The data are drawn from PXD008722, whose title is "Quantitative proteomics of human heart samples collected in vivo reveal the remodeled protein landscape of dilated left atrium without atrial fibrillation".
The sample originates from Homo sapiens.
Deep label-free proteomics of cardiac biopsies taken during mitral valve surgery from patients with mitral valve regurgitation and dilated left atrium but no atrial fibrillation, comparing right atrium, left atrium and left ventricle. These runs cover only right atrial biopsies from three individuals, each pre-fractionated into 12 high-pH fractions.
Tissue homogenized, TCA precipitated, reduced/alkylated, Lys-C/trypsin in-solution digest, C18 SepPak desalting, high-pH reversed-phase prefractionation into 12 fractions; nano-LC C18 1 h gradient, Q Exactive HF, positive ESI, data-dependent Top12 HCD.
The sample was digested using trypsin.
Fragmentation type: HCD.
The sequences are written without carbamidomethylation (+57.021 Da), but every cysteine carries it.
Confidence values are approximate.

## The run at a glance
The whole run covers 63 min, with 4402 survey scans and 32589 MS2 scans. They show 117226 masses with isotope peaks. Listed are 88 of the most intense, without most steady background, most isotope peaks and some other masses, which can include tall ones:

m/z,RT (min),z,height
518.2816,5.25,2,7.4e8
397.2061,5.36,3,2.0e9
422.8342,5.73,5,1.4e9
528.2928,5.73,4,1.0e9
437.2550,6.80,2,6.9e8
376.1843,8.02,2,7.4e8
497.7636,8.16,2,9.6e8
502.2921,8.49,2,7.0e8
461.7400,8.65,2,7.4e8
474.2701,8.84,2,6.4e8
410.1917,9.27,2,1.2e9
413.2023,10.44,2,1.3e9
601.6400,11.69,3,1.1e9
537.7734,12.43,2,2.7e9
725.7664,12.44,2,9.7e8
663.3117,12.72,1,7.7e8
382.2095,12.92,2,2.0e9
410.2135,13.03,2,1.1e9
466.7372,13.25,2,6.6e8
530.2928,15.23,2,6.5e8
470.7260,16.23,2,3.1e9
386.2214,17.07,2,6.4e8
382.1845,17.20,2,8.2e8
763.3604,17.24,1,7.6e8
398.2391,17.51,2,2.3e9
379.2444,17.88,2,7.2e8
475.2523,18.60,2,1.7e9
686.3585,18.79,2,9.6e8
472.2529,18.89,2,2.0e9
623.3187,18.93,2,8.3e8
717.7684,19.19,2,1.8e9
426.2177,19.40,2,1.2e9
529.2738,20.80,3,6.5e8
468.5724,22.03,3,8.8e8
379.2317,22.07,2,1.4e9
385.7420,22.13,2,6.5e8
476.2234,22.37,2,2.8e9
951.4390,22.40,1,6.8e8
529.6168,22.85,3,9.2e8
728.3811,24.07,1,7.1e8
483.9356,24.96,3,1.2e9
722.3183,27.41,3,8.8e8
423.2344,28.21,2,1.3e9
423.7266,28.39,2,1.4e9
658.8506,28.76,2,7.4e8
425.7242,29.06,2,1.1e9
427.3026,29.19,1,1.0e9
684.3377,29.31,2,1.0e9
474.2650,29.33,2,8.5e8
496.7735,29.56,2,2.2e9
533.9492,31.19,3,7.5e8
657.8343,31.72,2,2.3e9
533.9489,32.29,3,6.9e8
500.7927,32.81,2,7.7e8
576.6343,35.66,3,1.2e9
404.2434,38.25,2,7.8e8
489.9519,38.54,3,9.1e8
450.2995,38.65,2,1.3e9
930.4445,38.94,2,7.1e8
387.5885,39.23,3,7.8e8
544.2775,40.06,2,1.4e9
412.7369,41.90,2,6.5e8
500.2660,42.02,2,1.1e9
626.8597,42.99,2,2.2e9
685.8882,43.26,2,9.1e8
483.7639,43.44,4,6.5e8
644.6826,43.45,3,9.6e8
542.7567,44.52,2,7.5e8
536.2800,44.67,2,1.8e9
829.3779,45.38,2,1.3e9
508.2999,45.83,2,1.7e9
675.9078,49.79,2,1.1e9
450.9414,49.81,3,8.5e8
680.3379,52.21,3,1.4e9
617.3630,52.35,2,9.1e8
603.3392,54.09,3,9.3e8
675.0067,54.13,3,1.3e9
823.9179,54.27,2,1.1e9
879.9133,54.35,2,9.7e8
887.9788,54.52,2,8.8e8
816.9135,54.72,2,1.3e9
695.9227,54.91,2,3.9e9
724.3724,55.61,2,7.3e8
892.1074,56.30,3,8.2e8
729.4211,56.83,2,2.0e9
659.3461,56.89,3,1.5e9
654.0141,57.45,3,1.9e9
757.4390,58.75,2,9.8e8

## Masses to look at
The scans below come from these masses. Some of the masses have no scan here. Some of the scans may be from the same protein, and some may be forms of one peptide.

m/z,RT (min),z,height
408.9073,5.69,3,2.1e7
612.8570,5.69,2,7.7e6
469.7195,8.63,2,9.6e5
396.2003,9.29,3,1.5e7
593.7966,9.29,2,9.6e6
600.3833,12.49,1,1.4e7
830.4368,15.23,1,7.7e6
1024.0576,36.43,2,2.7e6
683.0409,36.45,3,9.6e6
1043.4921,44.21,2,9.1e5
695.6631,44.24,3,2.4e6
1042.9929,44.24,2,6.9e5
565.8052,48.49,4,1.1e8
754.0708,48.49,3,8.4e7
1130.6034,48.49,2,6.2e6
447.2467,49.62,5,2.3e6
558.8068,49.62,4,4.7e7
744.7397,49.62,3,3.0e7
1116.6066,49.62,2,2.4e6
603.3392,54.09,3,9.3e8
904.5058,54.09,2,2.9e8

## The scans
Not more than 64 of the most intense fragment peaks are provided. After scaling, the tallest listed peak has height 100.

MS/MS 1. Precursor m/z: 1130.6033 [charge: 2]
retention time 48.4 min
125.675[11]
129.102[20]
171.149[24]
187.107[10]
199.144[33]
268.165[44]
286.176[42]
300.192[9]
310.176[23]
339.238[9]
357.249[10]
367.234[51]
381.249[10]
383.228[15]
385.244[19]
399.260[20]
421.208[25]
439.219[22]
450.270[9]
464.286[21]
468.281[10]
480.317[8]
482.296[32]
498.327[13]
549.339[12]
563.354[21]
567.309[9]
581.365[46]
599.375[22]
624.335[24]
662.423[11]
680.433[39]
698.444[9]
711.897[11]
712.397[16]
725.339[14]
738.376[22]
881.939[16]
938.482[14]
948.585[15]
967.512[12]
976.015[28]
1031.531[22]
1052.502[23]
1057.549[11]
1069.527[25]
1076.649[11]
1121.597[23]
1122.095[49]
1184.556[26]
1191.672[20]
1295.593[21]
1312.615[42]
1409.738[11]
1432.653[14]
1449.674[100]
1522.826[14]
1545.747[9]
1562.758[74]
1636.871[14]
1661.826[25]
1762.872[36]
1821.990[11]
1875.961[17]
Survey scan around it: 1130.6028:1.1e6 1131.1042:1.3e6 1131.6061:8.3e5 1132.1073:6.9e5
Peak identities: 310.176 y2 +YK; 439.219 y3 +E; 567.309 y4 +K; 624.335 y5 +G; 738.376 y6 +N; 1069.527 y8 +W(diox)L; 1184.556 y9 +D; 1312.615 y10 +Q; 1449.674 y11 +H; 725.339 y11 2+; 1562.758 y12 +L; 1661.826 y13 +V; 1762.872 y14 +T; 881.939 y14 2+; 1875.961 y15 +L; 938.482 y15 2+; 1031.531 y17 2+ +SV; 199.144 b2 +VV; 286.176 b3 +S; 385.244 b4 +V; 498.327 b5 +L; 599.375 b6 +T; 698.444 b7 +V; 948.585 b9 +LH; 1076.649 b10 +Q; 1191.672 b11 +D; 1409.738 b12 +W(diox); 1522.826 b13 +L; 1636.871 b14 +N; 1821.990 b16 +GK; 976.015 b17 2+ +E; 1057.549 b18 2+ +Y; 129.102 y1-H2O; 421.208 y3-H2O; 1052.502 y8-NH3; 1295.593 y10-NH3; 1432.653 y11-NH3; 268.165 b3-H2O; 367.234 b4-H2O; 480.317 b5-H2O; 581.365 b6-H2O; 680.433 b7-H2O; 171.149 a2; 357.249 a4; 1121.597 prec-H2O 2+; 1122.095 prec-NH3 2+; 187.107 int VS; 300.192 int SVL; 399.260 int VSVL
Plausible peptides: {"VVSVLTVLHQDW(diox)LNGKEYK": 0.90}
From: Immunoglobulin gamma-1 heavy chain (P0DOX5) (or a close relative)

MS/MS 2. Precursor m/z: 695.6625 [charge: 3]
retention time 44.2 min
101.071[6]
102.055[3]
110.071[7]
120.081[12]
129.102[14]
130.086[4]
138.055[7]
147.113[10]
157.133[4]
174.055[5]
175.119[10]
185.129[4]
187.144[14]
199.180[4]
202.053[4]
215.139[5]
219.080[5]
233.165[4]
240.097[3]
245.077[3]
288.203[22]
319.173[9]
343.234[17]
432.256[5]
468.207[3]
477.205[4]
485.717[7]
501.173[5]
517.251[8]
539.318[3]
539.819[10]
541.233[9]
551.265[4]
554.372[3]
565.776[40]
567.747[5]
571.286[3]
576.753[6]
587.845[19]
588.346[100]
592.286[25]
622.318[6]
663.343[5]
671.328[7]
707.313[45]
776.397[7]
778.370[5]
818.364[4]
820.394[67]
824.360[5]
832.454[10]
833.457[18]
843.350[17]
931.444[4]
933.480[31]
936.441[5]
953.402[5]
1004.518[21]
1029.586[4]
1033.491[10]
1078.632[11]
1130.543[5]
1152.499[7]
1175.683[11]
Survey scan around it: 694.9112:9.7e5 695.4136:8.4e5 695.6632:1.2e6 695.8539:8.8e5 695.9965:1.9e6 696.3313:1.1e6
Peak identities: 175.119 y1 +R; 319.173 y3 +GS; 432.256 y4 +L; 592.286 y5 +C; 707.313 y6 +D; 820.394 y7 +I; 933.480 y8 +I; 1004.518 y9 +A; 219.080 b2 +AM(ox); 551.265 b5 +KGF; 824.360 b8 +GTD; 953.402 b9 +E; 477.205 b9 2+; 541.233 b10 2+ +Q; 1152.499 b11 +A; 576.753 b11 2+; 567.747 b11-H2O 2+; 818.364 b15-H2O 2+; 101.071 immonium Q; 102.055 immonium E; 120.081 immonium F
Plausible peptides: {"AM(ox)KGFGTDEQAIIDCLGSR": 0.99}
From: Annexin A11 (ANXA11, P50995)

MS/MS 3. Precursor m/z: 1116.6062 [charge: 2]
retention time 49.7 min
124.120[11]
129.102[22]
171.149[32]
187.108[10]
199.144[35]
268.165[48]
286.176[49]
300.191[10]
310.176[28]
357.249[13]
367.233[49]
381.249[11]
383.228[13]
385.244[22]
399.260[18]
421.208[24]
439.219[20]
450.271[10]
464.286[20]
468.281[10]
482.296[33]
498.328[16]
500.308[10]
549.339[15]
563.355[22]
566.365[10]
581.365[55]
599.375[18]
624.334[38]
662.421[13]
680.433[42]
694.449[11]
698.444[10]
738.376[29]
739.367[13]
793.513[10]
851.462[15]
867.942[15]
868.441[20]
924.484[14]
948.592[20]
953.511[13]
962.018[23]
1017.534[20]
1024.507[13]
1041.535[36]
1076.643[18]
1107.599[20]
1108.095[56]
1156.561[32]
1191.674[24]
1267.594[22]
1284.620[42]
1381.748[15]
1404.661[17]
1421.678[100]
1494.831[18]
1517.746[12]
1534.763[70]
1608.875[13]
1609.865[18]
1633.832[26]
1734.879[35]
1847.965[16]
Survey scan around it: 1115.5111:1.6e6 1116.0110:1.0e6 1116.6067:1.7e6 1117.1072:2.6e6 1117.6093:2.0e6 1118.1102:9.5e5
Compared with scan 1, this peptide measures about 27.99 Da lighter. Recurring here: that scan's b7, b9, b10, b11, y2, y3, y5 and y6. Shifted by that mass, divided by the ion's charge: scan 1's b12 to 1381.748, b13 to 1494.831, b14 to 1608.875, b17 2+ to 962.018, y8 to 1041.535.
Peak identities: 310.176 y2 +YK; 439.219 y3 +E; 624.334 y5 +GK; 738.376 y6 +N; 851.462 y7 +L; 1041.535 y8 +W(kyn); 1156.561 y9 +D; 1284.620 y10 +Q; 1421.678 y11 +H; 1534.763 y12 +L; 1633.832 y13 +V; 1734.879 y14 +T; 867.942 y14 2+; 1847.965 y15 +L; 924.484 y15 2+; 1017.534 y17 2+ +SV; 199.144 b2 +VV; 286.176 b3 +S; 385.244 b4 +V; 498.328 b5 +L; 599.375 b6 +T; 698.444 b7 +V; 948.592 b9 +LH; 1076.643 b10 +Q; 1191.674 b11 +D; 1381.748 b12 +W(kyn); 1494.831 b13 +L; 1608.875 b14 +N; 962.018 b17 2+ +GKE; 129.102 y1-H2O; 421.208 y3-H2O; 1024.507 y8-NH3; 1267.594 y10-NH3; 1404.661 y11-NH3; 1517.746 y12-NH3; 268.165 b3-H2O; 367.233 b4-H2O; 581.365 b6-H2O; 680.433 b7-H2O; 793.513 b8-H2O; 953.511 b17-NH3 2+; 171.149 a2; 357.249 a4; 1107.599 prec-H2O 2+; 1108.095 prec-NH3 2+; 187.108 int VS; 300.191 int SVL; 399.260 int VSVL; 868.441 y14 2+ isotope; 1609.865 b14 isotope
Plausible peptides: {"VVSVLTVLHQDW(kyn)LNGKEYK": 0.90}
From: Immunoglobulin gamma-1 heavy chain (P0DOX5) (or a close relative)

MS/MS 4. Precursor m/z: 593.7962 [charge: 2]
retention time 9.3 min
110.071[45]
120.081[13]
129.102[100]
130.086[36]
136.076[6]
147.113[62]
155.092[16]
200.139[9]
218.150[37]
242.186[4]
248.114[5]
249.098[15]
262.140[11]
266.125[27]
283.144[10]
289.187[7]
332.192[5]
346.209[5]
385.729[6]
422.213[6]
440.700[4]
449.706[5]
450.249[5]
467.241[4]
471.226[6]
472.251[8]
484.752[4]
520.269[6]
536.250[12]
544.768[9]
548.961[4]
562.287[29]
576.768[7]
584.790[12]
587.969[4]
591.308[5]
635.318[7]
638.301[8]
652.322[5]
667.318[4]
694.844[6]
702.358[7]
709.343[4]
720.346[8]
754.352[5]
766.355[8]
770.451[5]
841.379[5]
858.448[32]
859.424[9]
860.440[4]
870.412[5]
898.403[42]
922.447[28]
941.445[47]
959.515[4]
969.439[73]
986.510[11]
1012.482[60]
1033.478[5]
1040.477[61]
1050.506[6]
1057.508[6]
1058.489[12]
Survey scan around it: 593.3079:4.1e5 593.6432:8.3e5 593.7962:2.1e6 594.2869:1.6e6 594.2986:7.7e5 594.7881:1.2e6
Peak identities: 147.113 y1 +K; 218.150 y2 +A; 289.187 y3 +A; 346.209 y4 +G; 520.269 y6 +SS; 591.308 y7 +A; 720.346 y8 +E; 467.241 b3 +FYR; 667.318 b5 +EA; 754.352 b6 +S; 841.379 b7 +S; 898.403 b8 +G; 449.706 b8 2+; 969.439 b9 +A; 1040.477 b10 +A; 129.102 y1-H2O; 130.086 y1-NH3; 200.139 y2-H2O; 858.448 y9-H2O; 859.424 y9-NH3; 440.700 b8-H2O 2+; 283.144 a2; 870.412 a8; 941.445 a9; 1012.482 a10; 584.790 prec-H2O 2+; 120.081 immonium F; 136.076 immonium Y
Plausible peptides: {"FYREASSGAAK": 0.99}
From: Collagen alpha-1(VI) chain (COL6A1, P12109)

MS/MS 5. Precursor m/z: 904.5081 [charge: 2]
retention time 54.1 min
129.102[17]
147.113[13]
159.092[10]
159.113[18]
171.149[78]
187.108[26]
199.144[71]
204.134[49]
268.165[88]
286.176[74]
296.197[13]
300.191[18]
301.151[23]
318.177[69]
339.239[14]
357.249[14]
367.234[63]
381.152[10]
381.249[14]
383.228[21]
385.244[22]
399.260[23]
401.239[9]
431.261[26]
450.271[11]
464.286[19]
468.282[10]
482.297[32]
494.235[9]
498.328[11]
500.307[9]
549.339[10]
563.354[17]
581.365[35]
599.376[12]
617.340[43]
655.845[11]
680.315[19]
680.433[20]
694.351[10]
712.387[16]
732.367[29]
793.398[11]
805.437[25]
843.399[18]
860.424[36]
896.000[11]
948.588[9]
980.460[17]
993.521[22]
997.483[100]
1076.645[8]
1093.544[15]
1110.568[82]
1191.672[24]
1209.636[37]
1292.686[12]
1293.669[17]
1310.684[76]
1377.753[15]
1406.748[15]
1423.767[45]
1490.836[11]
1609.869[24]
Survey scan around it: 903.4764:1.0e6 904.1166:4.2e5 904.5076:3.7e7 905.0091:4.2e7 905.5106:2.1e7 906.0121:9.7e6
Compared with scan 3, the neutral mass is about 424.20 Da lighter. Recurring here: that scan's b2, b3, b4, b5, b6, b9, b10 and b11. Moved by the same mass: scan 3's y8 to 617.340 (y5 here), y9 to 732.367 (y6 here), y10 to 860.424 (y7 here), y11 to 997.483 (y8 here), y12 to 1110.568 (y9 here).
Peak identities: 147.113 y1 +K; 204.134 y2 +G; 318.177 y3 +N; 431.261 y4 +L; 617.340 y5 +W; 732.367 y6 +D; 860.424 y7 +Q; 997.483 y8 +H; 1110.568 y9 +L; 1209.636 y10 +V; 1310.684 y11 +T; 655.845 y11 2+; 1423.767 y12 +L; 712.387 y12 2+; 1609.869 y14 +SV; 805.437 y14 2+; 199.144 b2 +VV; 286.176 b3 +S; 385.244 b4 +V; 498.328 b5 +L; 599.376 b6 +T; 948.588 b9 +VLH; 1076.645 b10 +Q; 1191.672 b11 +D; 1377.753 b12 +W; 1490.836 b13 +L; 129.102 y1-H2O; 187.108 y2-NH3; 301.151 y3-NH3; 843.399 y7-NH3; 980.460 y8-NH3; 1093.544 y9-NH3; 1293.669 y11-NH3; 1406.748 y12-NH3; 268.165 b3-H2O; 367.234 b4-H2O; 581.365 b6-H2O; 680.433 b7-H2O; 171.149 a2; 357.249 a4; 896.000 prec-NH3 2+; 300.191 int SVL; 381.152 int HQD; 399.260 int VSVL; 401.239 int SVLT; 494.235 int LHQD; 159.092 immonium W
Plausible peptides: {"VVSVLTVLHQDWLNGK": 0.99}
From: Immunoglobulin gamma-1 heavy chain (P0DOX5) (or a close relative)

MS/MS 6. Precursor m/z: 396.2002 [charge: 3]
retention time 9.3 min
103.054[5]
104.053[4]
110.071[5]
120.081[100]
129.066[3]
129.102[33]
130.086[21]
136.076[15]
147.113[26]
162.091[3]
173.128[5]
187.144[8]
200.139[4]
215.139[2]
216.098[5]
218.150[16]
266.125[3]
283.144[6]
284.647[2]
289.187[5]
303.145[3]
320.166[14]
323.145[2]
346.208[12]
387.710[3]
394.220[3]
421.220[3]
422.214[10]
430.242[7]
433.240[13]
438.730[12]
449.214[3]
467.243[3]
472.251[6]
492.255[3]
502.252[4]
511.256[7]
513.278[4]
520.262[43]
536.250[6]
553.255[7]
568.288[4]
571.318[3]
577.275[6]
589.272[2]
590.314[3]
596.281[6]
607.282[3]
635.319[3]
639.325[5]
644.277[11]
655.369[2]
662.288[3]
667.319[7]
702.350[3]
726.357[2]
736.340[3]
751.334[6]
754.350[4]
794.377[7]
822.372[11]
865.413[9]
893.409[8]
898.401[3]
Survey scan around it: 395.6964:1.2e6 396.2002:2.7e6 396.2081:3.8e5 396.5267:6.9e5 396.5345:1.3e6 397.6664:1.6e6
Same neutral mass as scan 4, in a different charge state and at about the same time. The peaks in common include that scan's b3, b5, b6, b8, y1, y2, y3 and y4.
Peak identities: 147.113 y1 +K; 218.150 y2 +A; 289.187 y3 +A; 346.208 y4 +G; 433.240 y5 +S; 438.730 y9 2+; 520.262 y10 2+ +Y; 467.243 b3 +FYR; 596.281 b4 +E; 667.319 b5 +A; 754.350 b6 +S; 898.401 b8 +SG; 129.102 y1-H2O; 130.086 y1-NH3; 200.139 y2-H2O; 511.256 y10-H2O 2+; 736.340 b6-H2O; 283.144 a2; 568.288 a4; 639.325 a5; 726.357 a6; 129.066 int GA; 216.098 int SGA; 449.214 int YRE; 120.081 immonium F; 136.076 immonium Y
Plausible peptides: {"FYREASSGAAK": 0.99}
From: Collagen alpha-1(VI) chain (COL6A1, P12109)

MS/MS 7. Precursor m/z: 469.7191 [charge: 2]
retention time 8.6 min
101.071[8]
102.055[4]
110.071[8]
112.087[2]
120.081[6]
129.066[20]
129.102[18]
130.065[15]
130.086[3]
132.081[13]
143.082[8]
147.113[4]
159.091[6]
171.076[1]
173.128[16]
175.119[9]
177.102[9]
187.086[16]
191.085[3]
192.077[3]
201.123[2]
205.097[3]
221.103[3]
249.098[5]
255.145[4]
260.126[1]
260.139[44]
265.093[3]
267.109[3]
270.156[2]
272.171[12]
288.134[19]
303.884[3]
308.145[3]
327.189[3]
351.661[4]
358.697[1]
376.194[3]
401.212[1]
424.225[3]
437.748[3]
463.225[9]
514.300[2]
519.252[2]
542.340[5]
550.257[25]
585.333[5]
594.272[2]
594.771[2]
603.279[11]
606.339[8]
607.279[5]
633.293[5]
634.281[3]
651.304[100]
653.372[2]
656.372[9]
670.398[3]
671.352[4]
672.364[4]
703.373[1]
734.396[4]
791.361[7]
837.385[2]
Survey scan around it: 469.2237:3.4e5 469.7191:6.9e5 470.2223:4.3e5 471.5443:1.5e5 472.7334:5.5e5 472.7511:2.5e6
Peak identities: 175.119 y1 +R; 376.194 y3 +SN; 463.225 y4 +S; 550.257 y5 +S; 651.304 y6 +T; 837.385 y7 +W; 288.134 b2 +TW; 633.293 y6-H2O; 634.281 y6-NH3; 260.139 a2; 112.087 immonium R-NH3; 159.091 immonium W
Plausible peptides: {"TWTSSSNR": 0.99}
From: Protein NipSnap homolog 2 (NIPSNAP2, O75323)

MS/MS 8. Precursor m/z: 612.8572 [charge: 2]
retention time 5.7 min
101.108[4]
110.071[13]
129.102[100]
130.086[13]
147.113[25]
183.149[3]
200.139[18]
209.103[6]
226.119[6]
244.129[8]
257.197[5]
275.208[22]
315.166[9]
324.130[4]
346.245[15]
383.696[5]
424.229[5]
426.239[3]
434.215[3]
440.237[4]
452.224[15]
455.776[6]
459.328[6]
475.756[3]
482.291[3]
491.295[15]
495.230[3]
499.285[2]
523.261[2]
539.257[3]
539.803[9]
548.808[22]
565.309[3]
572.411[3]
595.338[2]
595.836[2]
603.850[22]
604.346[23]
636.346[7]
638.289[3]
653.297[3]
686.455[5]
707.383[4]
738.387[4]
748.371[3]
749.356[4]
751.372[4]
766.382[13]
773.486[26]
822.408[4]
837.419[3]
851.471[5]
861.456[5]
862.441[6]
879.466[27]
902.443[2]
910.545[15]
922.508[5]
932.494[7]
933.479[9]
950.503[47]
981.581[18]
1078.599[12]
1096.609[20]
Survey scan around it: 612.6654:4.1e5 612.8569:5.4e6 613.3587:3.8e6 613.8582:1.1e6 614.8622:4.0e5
Peak identities: 147.113 y1 +K; 275.208 y2 +K; 346.245 y3 +A; 459.328 y4 +L; 572.411 y5 +L; 686.455 y6 +N; 773.486 y7 +S; 910.545 y8 +H; 455.776 y8 2+; 981.581 y9 +A; 491.295 y9 2+; 1096.609 y10 +D; 548.808 y10 2+; 244.129 b2 +KD; 315.166 b3 +A; 452.224 b4 +H; 539.257 b5 +S; 653.297 b6 +N; 766.382 b7 +L; 383.696 b7 2+; 879.466 b8 +L; 440.237 b8 2+; 950.503 b9 +A; 475.756 b9 2+; 1078.599 b10 +K; 539.803 b10 2+; 129.102 y1-H2O; 130.086 y1-NH3; 257.197 y2-H2O; 482.291 y9-H2O 2+; 226.119 b2-H2O; 434.215 b4-H2O; 748.371 b7-H2O; 749.356 b7-NH3; 861.456 b8-H2O; 862.441 b8-NH3; 932.494 b9-H2O; 933.479 b9-NH3; 101.108 a1; 424.229 a4; 738.387 a7; 851.471 a8; 922.508 a9; 603.850 prec-H2O 2+; 604.346 prec-NH3 2+; 200.139 int AK; 209.103 int AH; 324.130 int DAH; 110.071 immonium H
Plausible peptides: {"KDAHSNLLAKK": 0.99}
From: Protein NipSnap homolog 2 (NIPSNAP2, O75323)

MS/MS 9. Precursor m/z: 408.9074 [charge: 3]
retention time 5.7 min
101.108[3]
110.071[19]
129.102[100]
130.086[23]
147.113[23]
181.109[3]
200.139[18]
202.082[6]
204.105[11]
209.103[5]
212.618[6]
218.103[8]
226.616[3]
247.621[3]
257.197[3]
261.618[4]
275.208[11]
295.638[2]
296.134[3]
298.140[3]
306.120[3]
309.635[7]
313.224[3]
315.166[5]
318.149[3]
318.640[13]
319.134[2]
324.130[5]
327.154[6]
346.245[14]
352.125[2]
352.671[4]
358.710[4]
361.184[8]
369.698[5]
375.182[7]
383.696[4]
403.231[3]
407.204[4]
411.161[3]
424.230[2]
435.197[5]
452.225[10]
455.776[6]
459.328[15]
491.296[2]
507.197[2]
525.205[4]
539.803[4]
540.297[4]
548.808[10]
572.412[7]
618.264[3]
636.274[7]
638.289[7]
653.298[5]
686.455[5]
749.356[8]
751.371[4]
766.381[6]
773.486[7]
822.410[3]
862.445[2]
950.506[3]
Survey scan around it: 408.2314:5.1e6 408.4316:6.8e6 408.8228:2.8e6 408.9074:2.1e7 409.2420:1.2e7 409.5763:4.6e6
The same neutral mass as scan 8, in a different charge state and at about the same time. Recurring here: scan 8's y3, y4, y5, y6, y7, y8 2+, y9 2+ and y10 2+.
Peak identities: 147.113 y1 +K; 275.208 y2 +K; 346.245 y3 +A; 459.328 y4 +L; 572.412 y5 +L; 686.455 y6 +N; 773.486 y7 +S; 455.776 y8 2+ +H; 491.296 y9 2+ +A; 548.808 y10 2+ +D; 315.166 b3 +KDA; 452.225 b4 +H; 226.616 b4 2+; 653.298 b6 +SN; 327.154 b6 2+; 766.381 b7 +L; 383.696 b7 2+; 950.506 b9 +LA; 539.803 b10 2+ +K; 129.102 y1-H2O; 130.086 y1-NH3; 257.197 y2-H2O; 540.297 y10-NH3 2+; 298.140 b3-NH3; 435.197 b4-NH3; 218.103 b4-NH3 2+; 261.618 b5-NH3 2+; 636.274 b6-NH3; 318.149 b6-H2O 2+; 318.640 b6-NH3 2+; 749.356 b7-NH3; 375.182 b7-NH3 2+; 862.445 b8-NH3; 101.108 a1; 424.230 a4; 403.231 prec-NH3 3+; 181.109 int AH-CO; 200.139 int AK; 202.082 int SN; 209.103 int AH; 296.134 int AHS; 313.224 int LAK; 324.130 int DAH; 411.161 int DAHS; 110.071 immonium H
Plausible peptides: {"KDAHSNLLAKK": 0.99}
From: Protein NipSnap homolog 2 (NIPSNAP2, O75323)

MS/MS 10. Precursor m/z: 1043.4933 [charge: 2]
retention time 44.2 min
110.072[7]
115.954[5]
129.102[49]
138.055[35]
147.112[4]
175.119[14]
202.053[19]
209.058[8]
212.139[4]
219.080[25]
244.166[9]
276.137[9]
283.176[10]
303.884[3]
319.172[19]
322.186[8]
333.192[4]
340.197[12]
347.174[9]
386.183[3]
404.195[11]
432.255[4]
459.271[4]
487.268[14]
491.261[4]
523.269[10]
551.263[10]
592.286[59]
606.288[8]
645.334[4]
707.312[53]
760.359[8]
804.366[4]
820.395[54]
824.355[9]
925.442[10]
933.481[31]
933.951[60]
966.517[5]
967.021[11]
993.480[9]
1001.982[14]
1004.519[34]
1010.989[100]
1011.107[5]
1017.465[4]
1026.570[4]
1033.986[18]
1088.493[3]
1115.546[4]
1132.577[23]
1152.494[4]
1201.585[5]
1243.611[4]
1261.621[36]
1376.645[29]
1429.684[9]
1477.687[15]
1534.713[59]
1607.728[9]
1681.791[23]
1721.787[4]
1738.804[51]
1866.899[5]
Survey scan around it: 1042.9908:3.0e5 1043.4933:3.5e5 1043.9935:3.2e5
Peak identities: 175.119 y1 +R; 319.172 y3 +GS; 432.255 y4 +L; 592.286 y5 +C; 707.312 y6 +D; 820.395 y7 +I; 933.481 y8 +I; 1004.519 y9 +A; 1132.577 y10 +Q; 1261.621 y11 +E; 1376.645 y12 +D; 1477.687 y13 +T; 1534.713 y14 +G; 1681.791 y15 +F; 1738.804 y16 +G; 1866.899 y17 +K; 933.951 y17 2+; 219.080 b2 +AM(ox); 347.174 b3 +K; 404.195 b4 +G; 551.263 b5 +F; 824.355 b8 +GTD; 1152.494 b11 +EQA; 1115.546 y10-NH3; 1243.611 y11-H2O; 1721.787 y16-NH3; 925.442 y17-NH3 2+; 283.176 b3-CH4SO; 340.197 b4-CH4SO; 386.183 b4-H2O; 487.268 b5-CH4SO; 645.334 b7-CH4SO; 760.359 b8-CH4SO; 1017.465 b10-CH4SO; 1088.493 b11-CH4SO; 1201.585 b12-CH4SO; 1429.684 b14-CH4SO; 523.269 a5; 1010.989 prec-CH4SO 2+; 1033.986 prec-H2O 2+; 276.137 int M(ox)K; 333.192 int KGF
Plausible peptides: {"AM(ox)KGFGTDEQAIIDCLGSR via the M+1 peak": 0.99}
From: Annexin A11 (ANXA11, P50995)

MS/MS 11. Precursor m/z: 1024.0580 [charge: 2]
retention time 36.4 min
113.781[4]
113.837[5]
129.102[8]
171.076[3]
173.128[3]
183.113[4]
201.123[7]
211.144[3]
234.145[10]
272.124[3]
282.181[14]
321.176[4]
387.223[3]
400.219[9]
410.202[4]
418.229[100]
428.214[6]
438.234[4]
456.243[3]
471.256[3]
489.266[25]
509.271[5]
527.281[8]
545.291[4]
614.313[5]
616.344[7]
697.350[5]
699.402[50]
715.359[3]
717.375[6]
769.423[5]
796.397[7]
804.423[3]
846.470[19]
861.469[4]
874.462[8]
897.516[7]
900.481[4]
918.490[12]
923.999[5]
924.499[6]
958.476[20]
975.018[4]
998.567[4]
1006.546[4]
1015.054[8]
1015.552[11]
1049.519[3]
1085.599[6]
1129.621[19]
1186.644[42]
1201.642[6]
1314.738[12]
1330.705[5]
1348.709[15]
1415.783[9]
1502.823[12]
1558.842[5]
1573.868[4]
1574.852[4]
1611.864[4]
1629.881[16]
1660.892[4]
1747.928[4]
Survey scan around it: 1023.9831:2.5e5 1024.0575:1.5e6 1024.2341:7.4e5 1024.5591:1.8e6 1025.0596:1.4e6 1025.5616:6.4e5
Peak identities: 234.145 y2 +SK; 321.176 y3 +S; 418.229 y4 +P; 489.266 y5 +A; 699.402 y7 +PL; 846.470 y8 +F; 1129.621 y11 +PSV; 1186.644 y12 +G; 1314.738 y13 +K; 1415.783 y14 +T; 1502.823 y15 +S; 1573.868 y16 +A; 1660.892 y17 +S; 1747.928 y18 +S; 874.462 y18 2+; 923.999 y19 2+ +V; 201.123 b2 +VT; 387.223 b4 +VS; 545.291 b6 +SA; 861.469 b9 +STK; 918.490 b10 +G; 1201.642 b13 +PSV; 1348.709 b14 +F; 1558.842 b16 +PL; 1629.881 b17 +A; 129.102 y1-H2O; 400.219 y4-H2O; 471.256 y5-H2O; 183.113 b2-H2O; 282.181 b3-H2O; 456.243 b5-H2O; 527.281 b6-H2O; 614.313 b7-H2O; 715.359 b8-H2O; 900.481 b10-H2O; 1330.705 b14-H2O; 1611.864 b17-H2O; 173.128 a2; 1015.054 prec-H2O 2+; 211.144 int PL; 272.124 int PSS; 924.499 y19 2+ isotope; 1015.552 prec-H2O 2+ isotope
Plausible peptides: {"VTVSSASTKGPSVFPLAPSSK": 0.99}
From: Immunoglobulin gamma-1 heavy chain (P0DOX5)

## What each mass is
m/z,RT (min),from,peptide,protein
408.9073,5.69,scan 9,KDAHSNLLAKK,NIPSNAP2
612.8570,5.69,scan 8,KDAHSNLLAKK,NIPSNAP2
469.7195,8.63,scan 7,TWTSSSNR,NIPSNAP2
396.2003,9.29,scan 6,FYREASSGAAK,COL6A1
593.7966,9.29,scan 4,FYREASSGAAK,COL6A1
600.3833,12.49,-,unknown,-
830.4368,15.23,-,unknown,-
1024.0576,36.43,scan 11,VTVSSASTKGPSVFPLAPSSK,Immunoglobulin gamma-1 heavy chain (P0DOX5)
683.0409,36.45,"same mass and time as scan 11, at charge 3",VTVSSASTKGPSVFPLAPSSK,Immunoglobulin gamma-1 heavy chain (P0DOX5)
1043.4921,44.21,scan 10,AM(ox)KGFGTDEQAIIDCLGSR via the M+1 peak,ANXA11
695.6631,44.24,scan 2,AM(ox)KGFGTDEQAIIDCLGSR,ANXA11
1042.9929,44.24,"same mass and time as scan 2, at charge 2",AM(ox)KGFGTDEQAIIDCLGSR,ANXA11
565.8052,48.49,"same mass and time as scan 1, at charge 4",VVSVLTVLHQDW(diox)LNGKEYK,Immunoglobulin gamma-1 heavy chain (P0DOX5) (or a close relative)
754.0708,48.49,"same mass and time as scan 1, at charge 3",VVSVLTVLHQDW(diox)LNGKEYK,Immunoglobulin gamma-1 heavy chain (P0DOX5) (or a close relative)
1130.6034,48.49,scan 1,VVSVLTVLHQDW(diox)LNGKEYK,Immunoglobulin gamma-1 heavy chain (P0DOX5) (or a close relative)
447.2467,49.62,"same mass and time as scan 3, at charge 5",VVSVLTVLHQDW(kyn)LNGKEYK,Immunoglobulin gamma-1 heavy chain (P0DOX5) (or a close relative)
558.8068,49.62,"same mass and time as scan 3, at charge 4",VVSVLTVLHQDW(kyn)LNGKEYK,Immunoglobulin gamma-1 heavy chain (P0DOX5) (or a close relative)
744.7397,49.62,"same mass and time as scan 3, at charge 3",VVSVLTVLHQDW(kyn)LNGKEYK,Immunoglobulin gamma-1 heavy chain (P0DOX5) (or a close relative)
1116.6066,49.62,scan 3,VVSVLTVLHQDW(kyn)LNGKEYK,Immunoglobulin gamma-1 heavy chain (P0DOX5) (or a close relative)
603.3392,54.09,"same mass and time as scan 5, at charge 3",VVSVLTVLHQDWLNGK,Immunoglobulin gamma-1 heavy chain (P0DOX5) (or a close relative)
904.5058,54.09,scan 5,VVSVLTVLHQDWLNGK,Immunoglobulin gamma-1 heavy chain (P0DOX5) (or a close relative)

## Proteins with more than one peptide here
- Scans 1, 3, 5 and 11: 3 peptides of Immunoglobulin gamma-1 heavy chain (P0DOX5). These scans cover residues 115-135 and 304-322 of its 449 residues. 2 of the peptides could also come from a close relative.
- Scans 7, 8 and 9: 2 peptides of Protein NipSnap homolog 2 (NIPSNAP2, O75323). These scans cover residues 32-39 and 58-68 of its 286 residues.